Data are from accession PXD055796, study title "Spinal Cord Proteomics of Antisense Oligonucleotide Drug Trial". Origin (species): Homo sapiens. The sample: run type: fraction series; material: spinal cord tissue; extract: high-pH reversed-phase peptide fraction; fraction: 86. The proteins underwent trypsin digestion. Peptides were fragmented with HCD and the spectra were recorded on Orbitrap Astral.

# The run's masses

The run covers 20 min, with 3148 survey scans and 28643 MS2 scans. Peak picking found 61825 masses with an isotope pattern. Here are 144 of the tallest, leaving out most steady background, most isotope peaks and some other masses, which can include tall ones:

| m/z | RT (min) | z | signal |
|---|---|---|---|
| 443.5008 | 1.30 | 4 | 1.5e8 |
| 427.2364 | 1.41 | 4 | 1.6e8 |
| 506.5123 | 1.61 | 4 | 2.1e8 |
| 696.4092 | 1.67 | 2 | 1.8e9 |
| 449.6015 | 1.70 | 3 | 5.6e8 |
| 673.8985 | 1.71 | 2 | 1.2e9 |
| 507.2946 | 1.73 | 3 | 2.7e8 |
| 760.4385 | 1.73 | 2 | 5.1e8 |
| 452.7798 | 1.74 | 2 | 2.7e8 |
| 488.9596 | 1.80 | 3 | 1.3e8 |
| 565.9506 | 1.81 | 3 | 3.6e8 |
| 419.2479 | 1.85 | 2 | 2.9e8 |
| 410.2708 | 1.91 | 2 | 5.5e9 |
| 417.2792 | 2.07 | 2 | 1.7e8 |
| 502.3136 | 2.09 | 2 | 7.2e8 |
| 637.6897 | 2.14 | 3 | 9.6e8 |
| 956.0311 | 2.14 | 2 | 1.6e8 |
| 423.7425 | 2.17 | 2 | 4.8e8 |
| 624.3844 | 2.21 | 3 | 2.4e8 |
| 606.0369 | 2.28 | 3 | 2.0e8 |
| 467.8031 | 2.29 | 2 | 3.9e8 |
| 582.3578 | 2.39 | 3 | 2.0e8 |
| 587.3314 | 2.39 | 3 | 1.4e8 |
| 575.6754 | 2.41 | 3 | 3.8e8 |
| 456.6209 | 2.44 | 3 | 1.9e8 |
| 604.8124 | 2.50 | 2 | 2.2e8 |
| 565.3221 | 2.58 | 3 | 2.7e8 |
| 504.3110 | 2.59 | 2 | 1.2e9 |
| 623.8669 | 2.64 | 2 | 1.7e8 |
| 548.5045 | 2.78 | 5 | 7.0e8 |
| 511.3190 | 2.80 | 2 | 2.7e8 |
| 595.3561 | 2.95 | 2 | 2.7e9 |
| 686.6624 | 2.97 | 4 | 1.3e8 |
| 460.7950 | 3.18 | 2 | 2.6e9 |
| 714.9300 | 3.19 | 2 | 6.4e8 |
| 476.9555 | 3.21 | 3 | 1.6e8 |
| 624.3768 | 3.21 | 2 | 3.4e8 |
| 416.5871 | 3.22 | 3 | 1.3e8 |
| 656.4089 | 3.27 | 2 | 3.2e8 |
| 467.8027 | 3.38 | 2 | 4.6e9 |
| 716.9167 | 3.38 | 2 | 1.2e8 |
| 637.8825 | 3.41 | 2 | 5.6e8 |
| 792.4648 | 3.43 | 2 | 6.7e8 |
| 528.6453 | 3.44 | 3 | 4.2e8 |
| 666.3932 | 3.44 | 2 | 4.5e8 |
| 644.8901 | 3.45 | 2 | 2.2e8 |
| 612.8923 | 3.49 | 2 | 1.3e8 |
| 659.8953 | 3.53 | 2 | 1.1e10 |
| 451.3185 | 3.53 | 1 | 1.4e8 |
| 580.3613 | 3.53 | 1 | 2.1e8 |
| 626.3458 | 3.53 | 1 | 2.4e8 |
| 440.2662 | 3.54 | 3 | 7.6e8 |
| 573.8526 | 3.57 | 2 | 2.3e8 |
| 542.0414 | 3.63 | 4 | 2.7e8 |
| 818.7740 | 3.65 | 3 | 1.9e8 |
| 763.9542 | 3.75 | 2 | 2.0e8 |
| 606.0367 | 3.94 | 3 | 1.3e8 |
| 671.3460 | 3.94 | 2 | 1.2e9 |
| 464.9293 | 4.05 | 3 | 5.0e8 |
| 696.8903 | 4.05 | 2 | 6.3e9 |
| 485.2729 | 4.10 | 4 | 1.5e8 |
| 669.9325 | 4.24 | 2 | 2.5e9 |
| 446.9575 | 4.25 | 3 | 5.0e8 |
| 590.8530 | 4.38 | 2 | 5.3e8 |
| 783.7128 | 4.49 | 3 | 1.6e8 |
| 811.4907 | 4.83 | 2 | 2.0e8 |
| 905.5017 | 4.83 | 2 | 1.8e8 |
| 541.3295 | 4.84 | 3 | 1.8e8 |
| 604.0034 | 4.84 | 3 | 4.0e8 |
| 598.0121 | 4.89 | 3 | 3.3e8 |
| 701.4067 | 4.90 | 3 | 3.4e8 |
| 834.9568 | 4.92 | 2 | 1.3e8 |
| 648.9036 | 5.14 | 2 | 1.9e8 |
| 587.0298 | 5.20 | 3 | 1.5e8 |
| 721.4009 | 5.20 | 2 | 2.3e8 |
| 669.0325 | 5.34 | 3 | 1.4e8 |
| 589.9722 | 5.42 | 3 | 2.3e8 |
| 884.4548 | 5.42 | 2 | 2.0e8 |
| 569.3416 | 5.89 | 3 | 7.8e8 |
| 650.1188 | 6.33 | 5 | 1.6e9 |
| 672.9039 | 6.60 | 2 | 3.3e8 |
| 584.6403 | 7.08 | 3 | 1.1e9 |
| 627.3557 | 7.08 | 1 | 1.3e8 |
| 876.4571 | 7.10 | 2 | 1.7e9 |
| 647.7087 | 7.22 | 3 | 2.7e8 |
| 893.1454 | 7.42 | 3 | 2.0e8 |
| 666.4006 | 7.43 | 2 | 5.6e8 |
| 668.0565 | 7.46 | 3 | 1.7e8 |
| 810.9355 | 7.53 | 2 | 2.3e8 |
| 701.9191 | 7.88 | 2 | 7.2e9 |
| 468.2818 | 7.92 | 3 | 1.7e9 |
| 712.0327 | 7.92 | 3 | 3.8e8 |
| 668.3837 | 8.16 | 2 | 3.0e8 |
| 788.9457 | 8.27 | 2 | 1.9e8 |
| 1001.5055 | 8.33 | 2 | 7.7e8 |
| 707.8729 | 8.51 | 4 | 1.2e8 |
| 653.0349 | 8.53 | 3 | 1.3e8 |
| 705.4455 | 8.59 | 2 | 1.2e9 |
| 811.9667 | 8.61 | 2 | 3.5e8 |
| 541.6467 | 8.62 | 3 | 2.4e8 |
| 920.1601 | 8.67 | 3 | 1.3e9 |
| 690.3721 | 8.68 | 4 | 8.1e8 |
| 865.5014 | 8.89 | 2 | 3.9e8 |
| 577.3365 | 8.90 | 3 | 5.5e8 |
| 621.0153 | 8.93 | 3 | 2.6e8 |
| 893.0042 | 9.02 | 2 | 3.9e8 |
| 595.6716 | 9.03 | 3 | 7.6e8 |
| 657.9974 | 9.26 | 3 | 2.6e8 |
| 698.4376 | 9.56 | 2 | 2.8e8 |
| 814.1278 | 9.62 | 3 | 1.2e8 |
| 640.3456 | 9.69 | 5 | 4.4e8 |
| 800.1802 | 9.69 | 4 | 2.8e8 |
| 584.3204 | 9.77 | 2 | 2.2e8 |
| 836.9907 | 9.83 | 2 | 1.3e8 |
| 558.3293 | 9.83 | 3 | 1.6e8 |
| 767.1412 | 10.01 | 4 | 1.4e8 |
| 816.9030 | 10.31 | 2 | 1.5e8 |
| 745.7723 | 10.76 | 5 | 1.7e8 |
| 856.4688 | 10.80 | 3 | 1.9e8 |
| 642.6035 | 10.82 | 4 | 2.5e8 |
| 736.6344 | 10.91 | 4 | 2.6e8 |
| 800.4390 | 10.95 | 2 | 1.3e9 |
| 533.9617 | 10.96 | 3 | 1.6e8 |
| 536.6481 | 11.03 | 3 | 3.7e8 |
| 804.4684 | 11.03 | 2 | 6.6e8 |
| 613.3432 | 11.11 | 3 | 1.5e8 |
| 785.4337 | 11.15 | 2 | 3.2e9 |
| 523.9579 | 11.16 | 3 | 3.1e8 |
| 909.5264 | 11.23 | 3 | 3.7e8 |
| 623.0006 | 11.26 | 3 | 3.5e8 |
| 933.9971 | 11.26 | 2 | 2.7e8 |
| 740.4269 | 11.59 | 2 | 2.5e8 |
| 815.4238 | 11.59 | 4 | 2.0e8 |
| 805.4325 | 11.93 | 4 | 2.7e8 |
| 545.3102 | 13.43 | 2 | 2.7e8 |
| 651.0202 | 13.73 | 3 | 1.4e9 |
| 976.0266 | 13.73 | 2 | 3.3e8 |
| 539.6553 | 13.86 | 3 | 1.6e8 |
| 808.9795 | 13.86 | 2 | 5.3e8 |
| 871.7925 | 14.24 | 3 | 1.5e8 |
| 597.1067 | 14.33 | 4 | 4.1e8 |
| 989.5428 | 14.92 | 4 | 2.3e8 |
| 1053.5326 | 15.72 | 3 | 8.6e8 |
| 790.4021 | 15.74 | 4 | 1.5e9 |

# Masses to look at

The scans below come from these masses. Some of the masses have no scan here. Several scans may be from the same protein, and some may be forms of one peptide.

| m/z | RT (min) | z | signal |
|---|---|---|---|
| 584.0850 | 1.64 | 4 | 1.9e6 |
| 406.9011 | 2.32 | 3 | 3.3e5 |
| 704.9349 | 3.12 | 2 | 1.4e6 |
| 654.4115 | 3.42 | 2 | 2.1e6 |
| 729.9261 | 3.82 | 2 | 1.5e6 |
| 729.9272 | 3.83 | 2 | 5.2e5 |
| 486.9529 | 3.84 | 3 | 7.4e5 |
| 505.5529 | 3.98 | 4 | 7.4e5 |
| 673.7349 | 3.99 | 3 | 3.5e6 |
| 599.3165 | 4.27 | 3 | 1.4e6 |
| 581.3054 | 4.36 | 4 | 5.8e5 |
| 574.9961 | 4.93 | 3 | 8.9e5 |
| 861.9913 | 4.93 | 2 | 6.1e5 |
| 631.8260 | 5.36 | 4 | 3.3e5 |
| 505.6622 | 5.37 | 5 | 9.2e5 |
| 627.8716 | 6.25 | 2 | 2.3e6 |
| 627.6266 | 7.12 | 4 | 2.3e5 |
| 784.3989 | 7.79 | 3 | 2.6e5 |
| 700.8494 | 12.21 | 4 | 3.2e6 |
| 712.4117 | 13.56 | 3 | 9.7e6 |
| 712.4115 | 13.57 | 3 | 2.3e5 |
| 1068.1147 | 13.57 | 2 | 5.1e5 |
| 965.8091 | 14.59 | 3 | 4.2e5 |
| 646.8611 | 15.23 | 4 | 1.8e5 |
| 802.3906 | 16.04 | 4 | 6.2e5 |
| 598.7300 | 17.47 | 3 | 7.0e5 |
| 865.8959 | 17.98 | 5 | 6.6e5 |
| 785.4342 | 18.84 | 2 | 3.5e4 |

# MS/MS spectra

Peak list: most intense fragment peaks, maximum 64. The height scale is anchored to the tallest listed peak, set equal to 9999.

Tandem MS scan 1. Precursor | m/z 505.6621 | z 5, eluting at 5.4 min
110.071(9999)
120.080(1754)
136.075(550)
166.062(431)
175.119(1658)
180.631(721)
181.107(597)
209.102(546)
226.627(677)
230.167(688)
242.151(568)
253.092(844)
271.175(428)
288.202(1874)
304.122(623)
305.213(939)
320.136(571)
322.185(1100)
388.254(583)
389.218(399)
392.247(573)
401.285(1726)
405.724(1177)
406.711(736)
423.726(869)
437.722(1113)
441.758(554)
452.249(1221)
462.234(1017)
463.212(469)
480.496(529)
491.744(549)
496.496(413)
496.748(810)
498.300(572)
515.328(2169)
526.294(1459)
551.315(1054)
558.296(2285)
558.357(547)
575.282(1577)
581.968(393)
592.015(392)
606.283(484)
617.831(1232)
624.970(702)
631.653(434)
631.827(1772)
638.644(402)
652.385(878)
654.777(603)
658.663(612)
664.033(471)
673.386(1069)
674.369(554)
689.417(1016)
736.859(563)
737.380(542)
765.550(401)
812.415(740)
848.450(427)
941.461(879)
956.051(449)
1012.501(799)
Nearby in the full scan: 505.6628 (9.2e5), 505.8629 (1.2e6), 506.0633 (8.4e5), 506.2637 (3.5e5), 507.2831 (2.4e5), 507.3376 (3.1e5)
Call: [TMTpro]-M[Oxidation]VADHLQFLHAEC[Carbamidomethyl]HNIIR, 99%
Source protein: Cullin-2 (CUL2, Q13617)
Explained peaks: 110.07 (imm. H), 558.30 (b7^2), 515.33 (y4), 288.20 (y2), 631.83 (b8^2), 120.08 (imm. F), 401.29 (y3), 175.12 (y1), 575.28 (y9^2), 452.25 (b1), 437.72 (b5^2), 322.19 (internal-LHA), 673.39 (b4-CH4SO), 551.32 (b2), 305.21 (cleaved tag), 941.46 (y7), 652.39 (y5), 253.09 (internal-DH), 1012.50 (y8), 812.42 (y6), 406.71 (y6^2), 624.97 (b13^3), 658.66 (y16^3), 181.11 (internal-HA-CO), 498.30 (y4-NH3), 242.15 (internal-LQ), 558.36 (b3-CH4SO), 209.10 (internal-HA), 737.38 (b4), 271.18 (y2-NH3), 389.22 (internal-LQF)

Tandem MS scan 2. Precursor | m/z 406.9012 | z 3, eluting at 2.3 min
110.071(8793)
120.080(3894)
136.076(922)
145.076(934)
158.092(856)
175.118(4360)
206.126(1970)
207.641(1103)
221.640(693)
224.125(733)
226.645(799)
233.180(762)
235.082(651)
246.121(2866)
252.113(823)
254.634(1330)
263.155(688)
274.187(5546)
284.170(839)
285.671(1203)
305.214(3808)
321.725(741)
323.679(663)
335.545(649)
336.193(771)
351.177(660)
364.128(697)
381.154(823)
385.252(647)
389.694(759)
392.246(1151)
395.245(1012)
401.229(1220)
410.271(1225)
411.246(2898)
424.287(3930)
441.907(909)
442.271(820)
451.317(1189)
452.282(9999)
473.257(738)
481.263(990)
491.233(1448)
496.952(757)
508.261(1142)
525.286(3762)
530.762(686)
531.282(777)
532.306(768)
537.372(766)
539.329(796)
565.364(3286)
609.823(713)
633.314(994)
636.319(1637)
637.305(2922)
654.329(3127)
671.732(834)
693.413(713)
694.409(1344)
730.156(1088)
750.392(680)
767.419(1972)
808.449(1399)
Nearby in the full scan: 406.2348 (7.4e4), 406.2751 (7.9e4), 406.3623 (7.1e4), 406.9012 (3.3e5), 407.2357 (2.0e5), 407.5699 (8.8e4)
Call: [TMTpro]-FLENHVR, 99%
Source protein: Cullin-2 (CUL2, Q13617)
Explained peaks: 452.28 (b1), 110.07 (imm. H), 274.19 (y2), 175.12 (y1), 424.29 (a1), 120.08 (imm. F), 305.21 (cleaved tag), 525.29 (y4), 565.36 (b2), 654.33 (y5), 637.31 (y5-NH3), 411.25 (y3), 767.42 (y6), 206.13 (y3^2), 636.32 (y5-H2O), 808.45 (b4), 694.41 (b3), 254.63 (y4-NH3^2), 401.23 (parent-NH3^3), 508.26 (y4-NH3), 158.09 (y1-NH3), 537.37 (a2), 473.26 (b5^2), 750.39 (y6-NH3), 351.18 (internal-NHV)

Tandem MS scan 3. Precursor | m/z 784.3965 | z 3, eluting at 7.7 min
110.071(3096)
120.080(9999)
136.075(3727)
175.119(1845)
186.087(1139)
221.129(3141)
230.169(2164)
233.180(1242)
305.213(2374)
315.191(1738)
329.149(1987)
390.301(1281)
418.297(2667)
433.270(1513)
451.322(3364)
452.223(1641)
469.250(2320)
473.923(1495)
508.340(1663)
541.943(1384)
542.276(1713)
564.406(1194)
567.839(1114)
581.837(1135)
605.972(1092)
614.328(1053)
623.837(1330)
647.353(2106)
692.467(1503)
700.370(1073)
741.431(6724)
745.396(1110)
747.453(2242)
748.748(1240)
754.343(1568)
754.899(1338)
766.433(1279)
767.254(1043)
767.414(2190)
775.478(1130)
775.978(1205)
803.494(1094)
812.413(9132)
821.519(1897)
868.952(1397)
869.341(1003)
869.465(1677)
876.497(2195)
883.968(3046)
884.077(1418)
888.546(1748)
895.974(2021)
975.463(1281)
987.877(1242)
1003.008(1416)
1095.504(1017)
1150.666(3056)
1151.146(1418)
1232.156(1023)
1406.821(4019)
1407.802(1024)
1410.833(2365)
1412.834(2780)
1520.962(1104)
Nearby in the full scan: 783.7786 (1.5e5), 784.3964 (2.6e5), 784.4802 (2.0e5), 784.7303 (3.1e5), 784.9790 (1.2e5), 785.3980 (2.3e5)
Call: [TMTpro]-QLTLQHHMGSADLNATFY, 80%; other, 20%
Source protein: Cullin-3 (CUL3, Q13618), if the peptide is right
Explained peaks: 120.08 (imm. F), 812.41 (b12^2), 136.08 (imm. Y), 110.07 (imm. H), 305.21 (cleaved tag), 647.35 (b8^2), 329.15 (y2), 888.55 (b5), 433.27 (b1), 1003.01 (b16-H2O^2), 868.95 (b13^2), 754.90 (b11^2), 581.84 (b7^2)

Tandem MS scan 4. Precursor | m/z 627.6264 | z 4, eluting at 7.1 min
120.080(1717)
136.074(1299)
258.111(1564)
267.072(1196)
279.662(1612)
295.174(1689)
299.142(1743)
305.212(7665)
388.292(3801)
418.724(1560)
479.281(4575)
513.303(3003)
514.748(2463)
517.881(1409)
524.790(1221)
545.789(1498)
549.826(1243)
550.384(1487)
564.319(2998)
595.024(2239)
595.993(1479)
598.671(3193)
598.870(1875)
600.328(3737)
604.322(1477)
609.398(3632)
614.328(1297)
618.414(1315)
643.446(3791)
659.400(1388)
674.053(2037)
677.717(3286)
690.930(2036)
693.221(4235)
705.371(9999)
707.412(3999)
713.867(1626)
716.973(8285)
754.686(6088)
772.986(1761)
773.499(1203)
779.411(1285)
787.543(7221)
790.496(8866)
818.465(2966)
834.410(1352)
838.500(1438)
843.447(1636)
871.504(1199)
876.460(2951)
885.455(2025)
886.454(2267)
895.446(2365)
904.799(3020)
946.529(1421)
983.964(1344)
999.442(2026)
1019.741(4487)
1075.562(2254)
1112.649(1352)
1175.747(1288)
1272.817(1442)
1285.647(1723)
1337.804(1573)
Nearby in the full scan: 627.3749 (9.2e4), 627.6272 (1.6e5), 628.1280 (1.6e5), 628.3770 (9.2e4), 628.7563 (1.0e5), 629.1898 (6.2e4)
Call: [TMTpro]-SSPEIQEPIK[TMTpro]PLEK[TMTpro], 90%
Source protein: RAB11-binding protein RELCH (RELCH, Q9P260)
Explained peaks: 705.37 (b4), 790.50 (y4), 716.97 (y7^2), 479.28 (b2), 643.45 (internal-PIK[TMTpro]), 818.47 (b5), 1075.56 (b7), 772.99 (y8-NH3^2), 946.53 (b6)

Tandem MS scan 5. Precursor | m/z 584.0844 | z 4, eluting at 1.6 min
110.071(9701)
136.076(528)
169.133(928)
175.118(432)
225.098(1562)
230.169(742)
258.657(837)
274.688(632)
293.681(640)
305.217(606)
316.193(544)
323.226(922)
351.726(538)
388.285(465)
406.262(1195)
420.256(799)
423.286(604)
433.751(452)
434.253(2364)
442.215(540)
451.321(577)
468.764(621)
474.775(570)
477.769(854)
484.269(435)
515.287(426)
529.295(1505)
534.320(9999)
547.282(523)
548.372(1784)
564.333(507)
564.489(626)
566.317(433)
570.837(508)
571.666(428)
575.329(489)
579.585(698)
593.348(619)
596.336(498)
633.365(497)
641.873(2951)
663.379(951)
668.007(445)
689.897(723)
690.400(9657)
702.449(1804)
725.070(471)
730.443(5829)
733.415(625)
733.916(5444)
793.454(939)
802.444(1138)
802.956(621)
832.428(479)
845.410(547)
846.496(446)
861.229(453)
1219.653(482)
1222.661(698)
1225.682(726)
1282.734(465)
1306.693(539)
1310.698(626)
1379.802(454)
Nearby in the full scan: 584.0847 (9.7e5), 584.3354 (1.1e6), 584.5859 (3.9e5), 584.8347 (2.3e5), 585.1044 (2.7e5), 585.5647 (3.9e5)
Call: no peptide assigned

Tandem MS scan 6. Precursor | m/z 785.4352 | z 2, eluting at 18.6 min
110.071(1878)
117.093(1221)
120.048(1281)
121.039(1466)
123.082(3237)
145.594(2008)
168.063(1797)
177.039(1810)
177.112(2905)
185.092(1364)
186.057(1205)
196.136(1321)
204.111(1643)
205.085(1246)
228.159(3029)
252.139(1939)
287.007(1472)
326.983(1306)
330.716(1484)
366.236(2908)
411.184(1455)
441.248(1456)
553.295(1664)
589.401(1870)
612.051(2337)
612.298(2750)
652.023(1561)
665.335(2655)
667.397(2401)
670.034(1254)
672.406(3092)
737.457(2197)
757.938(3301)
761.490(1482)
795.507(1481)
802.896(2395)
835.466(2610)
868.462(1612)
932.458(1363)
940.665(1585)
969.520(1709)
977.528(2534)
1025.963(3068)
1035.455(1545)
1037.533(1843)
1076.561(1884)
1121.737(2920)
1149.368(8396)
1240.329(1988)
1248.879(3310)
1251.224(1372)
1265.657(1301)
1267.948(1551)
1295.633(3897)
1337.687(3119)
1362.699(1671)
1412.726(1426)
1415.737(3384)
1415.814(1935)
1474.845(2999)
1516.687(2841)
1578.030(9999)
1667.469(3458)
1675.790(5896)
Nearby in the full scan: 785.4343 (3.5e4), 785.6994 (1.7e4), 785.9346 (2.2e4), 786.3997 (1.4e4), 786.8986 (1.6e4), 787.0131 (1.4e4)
Call: unidentified

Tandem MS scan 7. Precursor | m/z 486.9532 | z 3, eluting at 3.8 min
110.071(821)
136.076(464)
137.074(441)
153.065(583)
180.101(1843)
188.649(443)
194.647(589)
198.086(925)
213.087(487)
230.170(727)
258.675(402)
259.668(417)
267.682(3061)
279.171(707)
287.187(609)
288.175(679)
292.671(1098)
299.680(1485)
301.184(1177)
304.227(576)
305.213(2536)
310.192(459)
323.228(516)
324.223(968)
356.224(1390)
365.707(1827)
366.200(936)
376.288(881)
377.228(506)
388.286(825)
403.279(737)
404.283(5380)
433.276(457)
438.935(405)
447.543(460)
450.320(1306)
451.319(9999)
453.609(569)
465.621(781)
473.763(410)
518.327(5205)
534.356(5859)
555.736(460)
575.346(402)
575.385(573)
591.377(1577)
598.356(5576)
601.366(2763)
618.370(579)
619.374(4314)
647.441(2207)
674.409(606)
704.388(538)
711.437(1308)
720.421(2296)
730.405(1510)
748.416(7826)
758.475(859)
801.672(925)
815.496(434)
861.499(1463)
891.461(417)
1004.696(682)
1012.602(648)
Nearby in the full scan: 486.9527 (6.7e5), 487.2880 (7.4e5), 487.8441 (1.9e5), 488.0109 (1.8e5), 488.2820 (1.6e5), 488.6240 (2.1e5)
Call: [TMTpro]-VNTELM[Oxidation]K[TMTpro], 99%
Source protein: Tripeptidyl-peptidase 1 (TPP1, O14773)
Explained peaks: 451.32 (y1), 748.42 (b4), 534.36 (y2-CH4SO), 598.36 (y2), 404.28 (b1), 518.33 (b2), 619.37 (b3), 267.68 (y2-CH4SO^2), 601.37 (b3-H2O), 305.21 (cleaved tag), 720.42 (a4), 647.44 (y3-CH4SO), 591.38 (a3), 730.41 (b4-H2O), 299.68 (y2^2), 861.50 (b5), 356.22 (y3^2), 711.44 (y3), 324.22 (y3-CH4SO^2), 376.29 (a1), 465.62 (parent-CH4SO^3)

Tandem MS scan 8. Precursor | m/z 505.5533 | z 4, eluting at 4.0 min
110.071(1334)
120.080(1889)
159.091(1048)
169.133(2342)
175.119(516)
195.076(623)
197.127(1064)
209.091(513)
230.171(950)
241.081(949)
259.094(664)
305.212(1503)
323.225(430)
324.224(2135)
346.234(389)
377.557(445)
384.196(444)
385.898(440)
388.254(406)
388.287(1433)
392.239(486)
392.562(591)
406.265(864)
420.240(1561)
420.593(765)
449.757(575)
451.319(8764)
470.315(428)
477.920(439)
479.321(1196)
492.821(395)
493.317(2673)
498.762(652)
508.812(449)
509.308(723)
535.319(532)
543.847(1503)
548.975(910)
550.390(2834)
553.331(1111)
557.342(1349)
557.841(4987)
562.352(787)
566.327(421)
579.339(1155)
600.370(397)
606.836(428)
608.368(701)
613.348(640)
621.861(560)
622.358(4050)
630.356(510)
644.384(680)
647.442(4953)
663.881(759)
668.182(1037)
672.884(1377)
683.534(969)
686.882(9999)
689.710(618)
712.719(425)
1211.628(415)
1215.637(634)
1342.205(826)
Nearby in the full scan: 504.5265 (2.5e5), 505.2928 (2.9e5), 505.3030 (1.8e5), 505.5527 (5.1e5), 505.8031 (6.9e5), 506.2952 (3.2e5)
Call: [TMTpro]-TFK[TMTpro]EEEPVK[TMTpro], 99%
Source protein: Heterogeneous nuclear ribonucleoprotein D0 (HNRNPD, Q14103) (or a close relative)
Explained peaks: 686.88 (b6^2), 451.32 (y1), 557.84 (b4^2), 647.44 (y3), 622.36 (b5^2), 550.39 (y2), 493.32 (b3^2), 169.13 (internal-PV-CO), 324.22 (y3^2), 120.08 (imm. F), 305.21 (cleaved tag), 553.33 (b2), 197.13 (internal-PV), 241.08 (internal-EE-H2O), 406.27 (b1), 562.35 (internal-K[TMTpro]E), 259.09 (internal-EE), 535.32 (b2-H2O)

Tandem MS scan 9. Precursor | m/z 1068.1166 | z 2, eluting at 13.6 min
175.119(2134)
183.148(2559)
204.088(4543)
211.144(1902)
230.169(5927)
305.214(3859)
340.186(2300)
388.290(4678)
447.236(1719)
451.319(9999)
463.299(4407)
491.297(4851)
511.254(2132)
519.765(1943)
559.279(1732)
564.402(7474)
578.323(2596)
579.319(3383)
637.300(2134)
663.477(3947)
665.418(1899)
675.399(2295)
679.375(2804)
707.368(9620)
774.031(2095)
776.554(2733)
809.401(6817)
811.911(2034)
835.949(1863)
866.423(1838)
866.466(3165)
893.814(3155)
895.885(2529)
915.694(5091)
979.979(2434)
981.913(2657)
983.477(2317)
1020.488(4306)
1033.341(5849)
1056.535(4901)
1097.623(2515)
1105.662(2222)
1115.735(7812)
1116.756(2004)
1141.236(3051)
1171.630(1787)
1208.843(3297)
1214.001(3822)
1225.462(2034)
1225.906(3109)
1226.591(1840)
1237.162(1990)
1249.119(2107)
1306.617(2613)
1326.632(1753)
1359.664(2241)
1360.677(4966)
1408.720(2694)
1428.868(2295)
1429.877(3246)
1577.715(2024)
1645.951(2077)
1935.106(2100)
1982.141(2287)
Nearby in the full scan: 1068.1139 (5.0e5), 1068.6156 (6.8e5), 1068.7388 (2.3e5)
Call: [TMTpro]-WSEPSEPLELVIK[TMTpro], 99%
Source protein: Immunoglobulin superfamily member 1 (IGSF1, Q8N6C5)
Explained peaks: 451.32 (y1), 707.37 (b3), 1115.74 (y7), 564.40 (y2), 491.30 (b1), 463.30 (a1), 1020.49 (b6), 663.48 (y3), 305.21 (cleaved tag), 1429.88 (y10 13C), 679.38 (a3), 776.55 (y4), 578.32 (b2), 340.19 (internal-EPL), 1428.87 (y10), 1359.66 (b9), 665.42 (internal-PLELVI)

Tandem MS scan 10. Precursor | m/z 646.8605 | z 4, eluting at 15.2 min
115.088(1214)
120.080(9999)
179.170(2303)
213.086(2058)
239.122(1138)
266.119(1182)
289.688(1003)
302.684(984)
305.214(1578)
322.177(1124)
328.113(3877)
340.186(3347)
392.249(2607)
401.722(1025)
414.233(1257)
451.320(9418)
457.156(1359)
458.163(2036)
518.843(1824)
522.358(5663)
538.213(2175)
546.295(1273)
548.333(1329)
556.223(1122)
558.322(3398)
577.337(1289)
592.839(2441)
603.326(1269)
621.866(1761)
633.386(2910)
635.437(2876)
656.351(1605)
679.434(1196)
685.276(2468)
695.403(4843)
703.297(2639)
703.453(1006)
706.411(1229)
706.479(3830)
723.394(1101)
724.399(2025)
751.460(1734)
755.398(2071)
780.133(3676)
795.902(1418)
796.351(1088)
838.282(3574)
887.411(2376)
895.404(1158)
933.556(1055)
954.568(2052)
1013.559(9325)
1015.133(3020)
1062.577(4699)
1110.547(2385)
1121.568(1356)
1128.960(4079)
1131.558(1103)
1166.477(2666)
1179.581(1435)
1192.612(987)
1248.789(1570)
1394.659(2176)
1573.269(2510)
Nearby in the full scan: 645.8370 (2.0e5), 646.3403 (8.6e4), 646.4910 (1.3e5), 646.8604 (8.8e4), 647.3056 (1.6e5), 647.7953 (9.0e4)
Call: [TMTpro]-SPSFPLEPDDEVFLAIAK[TMTpro] selected as M+1, 90%
Source protein: TBC1 domain family member 7 (TBC1D7, Q9P0N9)
Explained peaks: 120.08 (imm. F), 451.32 (y1), 522.36 (y2), 695.40 (a4), 1062.58 (b7), 328.11 (internal-PDD), 706.48 (y4), 558.32 (b3-H2O), 340.19 (internal-PLE), 635.44 (y3), 703.30 (internal-PDDEVF), 392.25 (b1), 724.40 (b4 13C), 305.21 (cleaved tag), 457.16 (internal-EPDD), 548.33 (a3), 322.18 (internal-PLE-H2O), 556.22 (internal-PDDEV), 723.39 (b4)

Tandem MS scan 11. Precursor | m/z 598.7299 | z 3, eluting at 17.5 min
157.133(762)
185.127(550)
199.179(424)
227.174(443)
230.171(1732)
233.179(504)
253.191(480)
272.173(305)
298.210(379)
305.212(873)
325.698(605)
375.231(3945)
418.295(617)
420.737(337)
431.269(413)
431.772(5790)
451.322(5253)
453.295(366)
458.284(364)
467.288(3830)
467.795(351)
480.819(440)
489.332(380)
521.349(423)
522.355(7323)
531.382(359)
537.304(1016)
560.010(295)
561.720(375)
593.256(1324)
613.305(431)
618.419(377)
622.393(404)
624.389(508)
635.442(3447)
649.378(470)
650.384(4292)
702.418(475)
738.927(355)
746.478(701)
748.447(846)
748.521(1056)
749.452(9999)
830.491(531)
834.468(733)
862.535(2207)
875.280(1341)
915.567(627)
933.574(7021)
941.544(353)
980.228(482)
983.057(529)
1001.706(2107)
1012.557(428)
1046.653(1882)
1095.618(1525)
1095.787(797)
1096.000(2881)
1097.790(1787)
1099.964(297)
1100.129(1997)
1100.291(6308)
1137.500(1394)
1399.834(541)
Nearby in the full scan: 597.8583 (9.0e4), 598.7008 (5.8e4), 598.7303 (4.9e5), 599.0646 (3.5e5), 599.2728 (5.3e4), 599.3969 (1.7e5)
Call: [TMTpro]-TMLVLALLLAK[TMTpro], 99%
Source protein: BH3-interacting domain death agonist (BID, P55957)
Explained peaks: 749.45 (b4), 522.36 (y2), 933.57 (b6), 451.32 (y1), 650.38 (b3), 635.44 (y3), 862.54 (b5), 1046.65 (b7), 748.52 (y4), 537.30 (b2), 305.21 (cleaved tag), 157.13 (internal-LA-CO), 915.57 (b6-H2O), 185.13 (internal-LA), 227.17 (internal-LL), 199.18 (internal-LL-CO), 622.39 (a3), 298.21 (internal-LAL), 618.42 (y3-NH3)

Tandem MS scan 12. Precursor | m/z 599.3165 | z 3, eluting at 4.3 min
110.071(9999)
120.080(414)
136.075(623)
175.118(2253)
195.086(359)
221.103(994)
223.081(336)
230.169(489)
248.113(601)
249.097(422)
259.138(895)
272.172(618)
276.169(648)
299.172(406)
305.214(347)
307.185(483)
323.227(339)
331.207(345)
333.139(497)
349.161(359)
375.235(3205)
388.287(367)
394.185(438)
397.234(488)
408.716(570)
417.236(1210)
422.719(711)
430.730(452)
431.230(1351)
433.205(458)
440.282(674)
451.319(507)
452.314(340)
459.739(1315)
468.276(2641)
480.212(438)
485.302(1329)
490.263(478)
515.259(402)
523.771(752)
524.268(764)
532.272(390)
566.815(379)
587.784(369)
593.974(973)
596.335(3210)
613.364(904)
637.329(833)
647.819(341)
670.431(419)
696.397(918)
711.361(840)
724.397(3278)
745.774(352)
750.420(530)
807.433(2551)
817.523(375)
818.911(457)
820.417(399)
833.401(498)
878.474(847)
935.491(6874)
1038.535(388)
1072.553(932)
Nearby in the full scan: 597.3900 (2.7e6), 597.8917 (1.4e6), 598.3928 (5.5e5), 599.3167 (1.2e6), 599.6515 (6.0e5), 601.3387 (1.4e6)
Call: [TMTpro]-YQQHGAGLFDVTR, 99%
Source protein: Tripeptidyl-peptidase 1 (TPP1, O14773)
Explained peaks: 110.07 (imm. H), 935.49 (y9), 724.40 (b3), 596.34 (b2), 375.24 (y3), 468.28 (b1), 807.43 (y7), 175.12 (y1), 431.23 (b4^2), 459.74 (b5^2), 1072.55 (y10), 696.40 (a3), 259.14 (y2-NH3), 878.47 (y8), 711.36 (b10^2), 637.33 (y5), 524.27 (b7^2 13C), 523.77 (b7^2), 422.72 (b4-NH3^2), 440.28 (a1), 276.17 (y2), 136.08 (imm. Y), 750.42 (y6), 490.26 (y4), 433.21 (internal-GLFD), 430.73 (y8-H2O^2), 394.19 (internal-QQH), 120.08 (imm. F), 299.17 (internal-GAGL), 515.26 (b7-NH3^2), 195.09 (internal-HG), 305.21 (cleaved tag)

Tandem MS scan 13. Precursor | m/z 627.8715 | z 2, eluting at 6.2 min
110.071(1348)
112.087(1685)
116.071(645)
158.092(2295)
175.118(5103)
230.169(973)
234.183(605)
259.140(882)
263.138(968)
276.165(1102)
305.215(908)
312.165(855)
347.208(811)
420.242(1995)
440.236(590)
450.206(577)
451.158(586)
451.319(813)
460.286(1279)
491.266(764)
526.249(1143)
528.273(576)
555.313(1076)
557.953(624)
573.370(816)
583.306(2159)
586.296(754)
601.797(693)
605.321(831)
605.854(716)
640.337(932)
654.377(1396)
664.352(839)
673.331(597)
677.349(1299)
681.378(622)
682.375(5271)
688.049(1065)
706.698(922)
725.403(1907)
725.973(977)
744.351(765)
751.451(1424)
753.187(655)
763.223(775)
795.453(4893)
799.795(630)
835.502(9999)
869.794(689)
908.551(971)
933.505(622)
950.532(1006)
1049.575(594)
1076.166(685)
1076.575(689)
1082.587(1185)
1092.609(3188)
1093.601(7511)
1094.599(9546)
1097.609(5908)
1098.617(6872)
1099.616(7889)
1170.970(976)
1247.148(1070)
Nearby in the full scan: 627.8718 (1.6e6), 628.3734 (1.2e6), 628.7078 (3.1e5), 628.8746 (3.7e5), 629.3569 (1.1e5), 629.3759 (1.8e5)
Call: [TMTpro]-DYVILATR, 99%
Source protein: Protein odr-4 homolog (ODR4, Q5SWX8)
Explained peaks: 835.50 (y7), 682.38 (b3), 175.12 (y1), 795.45 (b4), 158.09 (y1-NH3), 583.31 (b2), 420.24 (b1), 112.09 (imm. R-NH3), 654.38 (a3), 460.29 (y4), 276.17 (y2), 555.31 (a2), 908.55 (b5), 305.22 (cleaved tag), 259.14 (y2-NH3), 664.35 (b3-H2O), 573.37 (y5), 347.21 (y3)

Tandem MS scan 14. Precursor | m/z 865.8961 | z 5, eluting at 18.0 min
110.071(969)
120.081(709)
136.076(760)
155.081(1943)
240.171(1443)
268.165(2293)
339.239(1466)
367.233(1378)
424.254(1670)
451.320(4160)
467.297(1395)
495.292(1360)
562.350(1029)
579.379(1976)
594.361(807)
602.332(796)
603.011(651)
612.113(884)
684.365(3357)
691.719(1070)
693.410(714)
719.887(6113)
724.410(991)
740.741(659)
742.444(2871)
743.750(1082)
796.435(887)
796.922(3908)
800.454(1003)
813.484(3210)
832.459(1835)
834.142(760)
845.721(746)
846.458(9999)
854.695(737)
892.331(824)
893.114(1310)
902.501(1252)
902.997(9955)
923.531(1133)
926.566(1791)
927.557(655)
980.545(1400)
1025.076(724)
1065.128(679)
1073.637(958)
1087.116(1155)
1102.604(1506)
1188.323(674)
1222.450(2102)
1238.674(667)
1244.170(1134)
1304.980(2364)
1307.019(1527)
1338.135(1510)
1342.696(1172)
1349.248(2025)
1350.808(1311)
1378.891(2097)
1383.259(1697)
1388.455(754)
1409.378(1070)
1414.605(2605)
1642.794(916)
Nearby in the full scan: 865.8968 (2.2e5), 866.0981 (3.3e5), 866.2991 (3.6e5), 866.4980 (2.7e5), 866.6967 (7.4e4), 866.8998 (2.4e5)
Call: [TMTpro]-K[TMTpro]EGEEADAPGVIPGIVGAVVVAVAGAISSFIAYQK[TMTpro], 90%
Source protein: CD99 antigen (CD99, P14209)
Explained peaks: 846.46 (b11^2), 903.00 (b12^2), 719.89 (b8^2), 451.32 (y1), 796.92 (b10^2), 684.37 (b7^2), 813.48 (y4), 742.44 (y3), 268.17 (internal-IPG), 579.38 (y2), 155.08 (internal-PG), 926.57 (y5), 424.25 (internal-PGIVG), 367.23 (internal-PGVI), 495.29 (internal-PGIVGA), 562.35 (y2-NH3), 1073.64 (y6), 136.08 (imm. Y), 120.08 (imm. F)

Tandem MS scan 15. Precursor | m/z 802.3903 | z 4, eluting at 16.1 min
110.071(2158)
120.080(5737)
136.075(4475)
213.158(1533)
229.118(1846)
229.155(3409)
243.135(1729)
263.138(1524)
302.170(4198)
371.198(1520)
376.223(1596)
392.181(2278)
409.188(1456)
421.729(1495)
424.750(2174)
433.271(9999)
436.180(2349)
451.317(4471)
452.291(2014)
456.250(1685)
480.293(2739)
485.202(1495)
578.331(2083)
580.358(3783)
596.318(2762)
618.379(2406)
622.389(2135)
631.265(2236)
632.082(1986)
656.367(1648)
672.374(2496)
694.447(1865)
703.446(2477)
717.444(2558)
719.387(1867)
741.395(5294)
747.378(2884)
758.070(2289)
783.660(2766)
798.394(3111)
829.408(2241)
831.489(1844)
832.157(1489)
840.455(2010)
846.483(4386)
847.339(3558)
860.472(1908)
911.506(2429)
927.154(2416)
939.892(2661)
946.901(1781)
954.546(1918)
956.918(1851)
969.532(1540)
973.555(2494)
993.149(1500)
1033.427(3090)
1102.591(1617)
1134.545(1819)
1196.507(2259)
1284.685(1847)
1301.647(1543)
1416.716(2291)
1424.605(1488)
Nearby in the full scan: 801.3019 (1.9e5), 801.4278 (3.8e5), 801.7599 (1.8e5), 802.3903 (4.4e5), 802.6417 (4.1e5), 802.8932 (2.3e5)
Call: [TMTpro]-LC[Carbamidomethyl]YVALDFEQ[Deamidated]EM[Oxidation]AMAASSSSLEK[TMTpro] selected as M+1, 30%; [TMTpro]-LC[Carbamidomethyl]YVALDFEQEMAM[Oxidation]AASSSSLEK[TMTpro] selected as M+2, 20%; [TMTpro]-LC[Carbamidomethyl]YVALDFEQEM[Oxidation]AMAASSSSLEK[TMTpro] selected as M+2, 15%; other, 35%
Source protein: POTE ankyrin domain family member I (POTEI, P0CG38), if the peptide is right
Explained peaks for the leading candidate: 120.08 (imm. F), 741.40 (b3), 136.08 (imm. Y), 451.32 (y1), 580.36 (y2), 911.51 (b5), 578.33 (b2), 840.46 (b4), 954.55 (y6)

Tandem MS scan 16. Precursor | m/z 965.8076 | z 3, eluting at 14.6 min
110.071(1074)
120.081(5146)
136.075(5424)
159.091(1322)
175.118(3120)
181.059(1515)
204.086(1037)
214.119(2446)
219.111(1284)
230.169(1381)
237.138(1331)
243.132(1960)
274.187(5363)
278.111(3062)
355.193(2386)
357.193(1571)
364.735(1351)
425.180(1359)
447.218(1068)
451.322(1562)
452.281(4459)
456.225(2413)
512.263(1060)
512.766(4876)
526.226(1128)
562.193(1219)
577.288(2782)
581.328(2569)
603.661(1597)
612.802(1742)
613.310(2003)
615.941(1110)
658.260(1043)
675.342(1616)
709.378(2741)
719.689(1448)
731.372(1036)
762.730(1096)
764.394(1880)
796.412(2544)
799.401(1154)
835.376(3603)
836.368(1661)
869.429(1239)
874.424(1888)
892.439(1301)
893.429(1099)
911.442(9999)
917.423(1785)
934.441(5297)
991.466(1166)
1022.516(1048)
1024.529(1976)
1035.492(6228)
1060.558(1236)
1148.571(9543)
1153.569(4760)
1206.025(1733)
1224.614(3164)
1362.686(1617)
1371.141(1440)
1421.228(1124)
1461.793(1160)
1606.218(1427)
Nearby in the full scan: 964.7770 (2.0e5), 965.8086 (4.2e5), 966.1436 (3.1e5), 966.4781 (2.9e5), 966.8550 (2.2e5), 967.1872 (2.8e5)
Call: [TMTpro]-FEQSDLEAFYNVITVC[Carbamidomethyl]GTNEVR, 99%
Source protein: Uncharacterized protein C3orf38 (C3orf38, Q5JPI3)
Explained peaks: 911.44 (b5), 1148.57 (y10), 1035.49 (y9), 136.08 (imm. Y), 274.19 (y2), 934.44 (y8), 120.08 (imm. F), 1153.57 (b7), 452.28 (b1), 835.38 (y7), 1224.61 (b8), 175.12 (y1), 278.11 (internal-YN), 709.38 (b3), 581.33 (b2), 796.41 (b4), 214.12 (internal-NV), 1024.53 (b6), 243.13 (internal-LE), 917.42 (y8-NH3), 675.34 (y6), 425.18 (internal-FYN), 219.11 (internal-AF), 893.43 (b5-H2O)

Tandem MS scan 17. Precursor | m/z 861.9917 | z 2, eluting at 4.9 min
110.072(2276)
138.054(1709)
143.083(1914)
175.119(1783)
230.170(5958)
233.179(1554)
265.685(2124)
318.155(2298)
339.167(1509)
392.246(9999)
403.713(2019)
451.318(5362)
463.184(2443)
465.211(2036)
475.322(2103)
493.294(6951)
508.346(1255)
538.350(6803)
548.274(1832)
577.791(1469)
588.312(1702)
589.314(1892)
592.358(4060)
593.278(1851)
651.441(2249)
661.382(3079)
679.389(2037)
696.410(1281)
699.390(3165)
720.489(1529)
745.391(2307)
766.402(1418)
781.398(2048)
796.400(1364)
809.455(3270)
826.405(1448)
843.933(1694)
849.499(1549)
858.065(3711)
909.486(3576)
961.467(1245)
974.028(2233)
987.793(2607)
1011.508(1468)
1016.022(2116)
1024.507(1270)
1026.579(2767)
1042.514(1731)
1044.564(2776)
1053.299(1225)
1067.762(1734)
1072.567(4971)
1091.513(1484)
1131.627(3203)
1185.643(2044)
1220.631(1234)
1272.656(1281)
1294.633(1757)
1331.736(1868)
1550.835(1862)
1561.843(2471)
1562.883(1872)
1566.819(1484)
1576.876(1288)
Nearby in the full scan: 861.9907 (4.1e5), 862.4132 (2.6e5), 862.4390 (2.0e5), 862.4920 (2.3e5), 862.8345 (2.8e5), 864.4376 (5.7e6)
Call: [TMTpro]-STVSETYLSK[TMTpro], 99%
Source protein: SLIT-ROBO Rho GTPase-activating protein 1 (SRGAP1, Q7Z6B7)
Explained peaks: 392.25 (b1), 493.29 (b2), 538.35 (y2), 451.32 (y1), 1072.57 (b7), 592.36 (b3), 909.49 (b6), 1131.63 (y7), 661.38 (b4-H2O), 1026.58 (y6-H2O), 651.44 (y3), 1185.64 (b8), 679.39 (b4), 1331.74 (y9), 1272.66 (b9)

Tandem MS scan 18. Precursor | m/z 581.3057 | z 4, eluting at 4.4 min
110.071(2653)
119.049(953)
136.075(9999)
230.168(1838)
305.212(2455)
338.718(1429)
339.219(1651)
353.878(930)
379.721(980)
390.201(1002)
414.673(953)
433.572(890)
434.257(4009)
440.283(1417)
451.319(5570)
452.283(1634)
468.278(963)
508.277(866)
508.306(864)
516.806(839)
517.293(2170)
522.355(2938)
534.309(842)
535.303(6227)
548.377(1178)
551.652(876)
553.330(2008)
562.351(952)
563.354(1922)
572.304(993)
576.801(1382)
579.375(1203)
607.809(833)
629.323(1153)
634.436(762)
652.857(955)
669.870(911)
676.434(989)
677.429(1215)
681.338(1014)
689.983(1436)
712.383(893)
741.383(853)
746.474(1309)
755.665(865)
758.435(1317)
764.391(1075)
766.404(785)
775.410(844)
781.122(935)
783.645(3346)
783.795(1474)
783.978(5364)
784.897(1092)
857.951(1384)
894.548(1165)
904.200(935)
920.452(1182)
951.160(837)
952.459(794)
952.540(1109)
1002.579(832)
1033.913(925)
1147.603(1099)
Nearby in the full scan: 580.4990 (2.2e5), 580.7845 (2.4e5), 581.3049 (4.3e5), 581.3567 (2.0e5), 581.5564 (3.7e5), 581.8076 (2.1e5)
Call: [TMTpro]-ETYGSGTQYHMQLAK[TMTpro], 90%
Source protein: Vacuolar protein-sorting-associated protein 36 (VPS36, Q86VN1)
Explained peaks: 136.08 (imm. Y), 535.30 (b2), 451.32 (y1), 434.26 (b1), 522.36 (y2), 110.07 (imm. H), 305.21 (cleaved tag), 517.29 (b2-H2O), 576.80 (parent-H2O^4), 746.47 (y4-NH3), 712.38 (y9^2), 775.41 (y11-H2O^2)

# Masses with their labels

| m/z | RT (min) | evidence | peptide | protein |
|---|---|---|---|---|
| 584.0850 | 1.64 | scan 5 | not assigned | - |
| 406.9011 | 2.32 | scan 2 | [TMTpro]-FLENHVR | CUL2 |
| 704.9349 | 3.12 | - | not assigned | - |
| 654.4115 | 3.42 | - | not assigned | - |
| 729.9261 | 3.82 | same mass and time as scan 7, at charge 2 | [TMTpro]-VNTELM[Oxidation]K[TMTpro] | TPP1 |
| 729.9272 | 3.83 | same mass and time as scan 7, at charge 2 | [TMTpro]-VNTELM[Oxidation]K[TMTpro] | TPP1 |
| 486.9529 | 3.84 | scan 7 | [TMTpro]-VNTELM[Oxidation]K[TMTpro] | TPP1 |
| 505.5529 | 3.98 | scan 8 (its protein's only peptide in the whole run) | [TMTpro]-TFK[TMTpro]EEEPVK[TMTpro] | HNRNPD (or a close relative) (rests on one peptide) |
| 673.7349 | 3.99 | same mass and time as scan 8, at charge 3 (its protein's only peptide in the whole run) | [TMTpro]-TFK[TMTpro]EEEPVK[TMTpro] | HNRNPD (or a close relative) (rests on one peptide) |
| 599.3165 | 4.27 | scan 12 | [TMTpro]-YQQHGAGLFDVTR | TPP1 |
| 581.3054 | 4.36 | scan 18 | [TMTpro]-ETYGSGTQYHMQLAK[TMTpro] | VPS36 |
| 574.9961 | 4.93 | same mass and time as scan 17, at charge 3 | [TMTpro]-STVSETYLSK[TMTpro] | SRGAP1 |
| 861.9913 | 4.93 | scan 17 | [TMTpro]-STVSETYLSK[TMTpro] | SRGAP1 |
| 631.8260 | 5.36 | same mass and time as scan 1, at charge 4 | [TMTpro]-M[Oxidation]VADHLQFLHAEC[Carbamidomethyl]HNIIR | CUL2 |
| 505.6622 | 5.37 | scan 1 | [TMTpro]-M[Oxidation]VADHLQFLHAEC[Carbamidomethyl]HNIIR | CUL2 |
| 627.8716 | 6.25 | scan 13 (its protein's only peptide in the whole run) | [TMTpro]-DYVILATR | ODR4 (rests on one peptide) |
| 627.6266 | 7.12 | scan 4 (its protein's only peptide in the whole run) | [TMTpro]-SSPEIQEPIK[TMTpro]PLEK[TMTpro] | RELCH (rests on one peptide) |
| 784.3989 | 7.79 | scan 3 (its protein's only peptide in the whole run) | [TMTpro]-QLTLQHHMGSADLNATFY (uncertain) | CUL3, if the peptide is right (rests on one peptide) |
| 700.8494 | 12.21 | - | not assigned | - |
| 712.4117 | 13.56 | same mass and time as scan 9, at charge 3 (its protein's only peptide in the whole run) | [TMTpro]-WSEPSEPLELVIK[TMTpro] | IGSF1 (rests on one peptide) |
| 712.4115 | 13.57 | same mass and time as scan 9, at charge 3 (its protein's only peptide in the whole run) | [TMTpro]-WSEPSEPLELVIK[TMTpro] | IGSF1 (rests on one peptide) |
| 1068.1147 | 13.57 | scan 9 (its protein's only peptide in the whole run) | [TMTpro]-WSEPSEPLELVIK[TMTpro] | IGSF1 (rests on one peptide) |
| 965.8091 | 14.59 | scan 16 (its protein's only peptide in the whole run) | [TMTpro]-FEQSDLEAFYNVITVC[Carbamidomethyl]GTNEVR | C3orf38 (rests on one peptide) |
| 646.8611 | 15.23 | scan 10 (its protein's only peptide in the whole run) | [TMTpro]-SPSFPLEPDDEVFLAIAK[TMTpro] selected as M+1 | TBC1D7 (rests on one peptide) |
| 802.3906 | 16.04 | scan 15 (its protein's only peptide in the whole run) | [TMTpro]-LC[Carbamidomethyl]YVALDFEQ[Deamidated]EM[Oxidation]AMAASSSSLEK[TMTpro] selected as M+1 (only a guess) | POTEI, if the peptide is right (rests on one peptide) |
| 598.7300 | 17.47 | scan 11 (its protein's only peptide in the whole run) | [TMTpro]-TMLVLALLLAK[TMTpro] | BID (rests on one peptide) |
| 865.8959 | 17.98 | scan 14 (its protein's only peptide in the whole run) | [TMTpro]-K[TMTpro]EGEEADAPGVIPGIVGAVVVAVAGAISSFIAYQK[TMTpro] | CD99 (rests on one peptide) |
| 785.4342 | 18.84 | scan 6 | not assigned | - |

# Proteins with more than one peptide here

- Scans 1 and 2: 2 peptides of Cullin-2 (CUL2, Q13617). These scans cover residues 64-70 and 270-287 of its 745 residues.
- Scans 7 and 12: 2 peptides of Tripeptidyl-peptidase 1 (TPP1, O14773). These scans cover residues 340-346 and 508-520 of its 563 residues.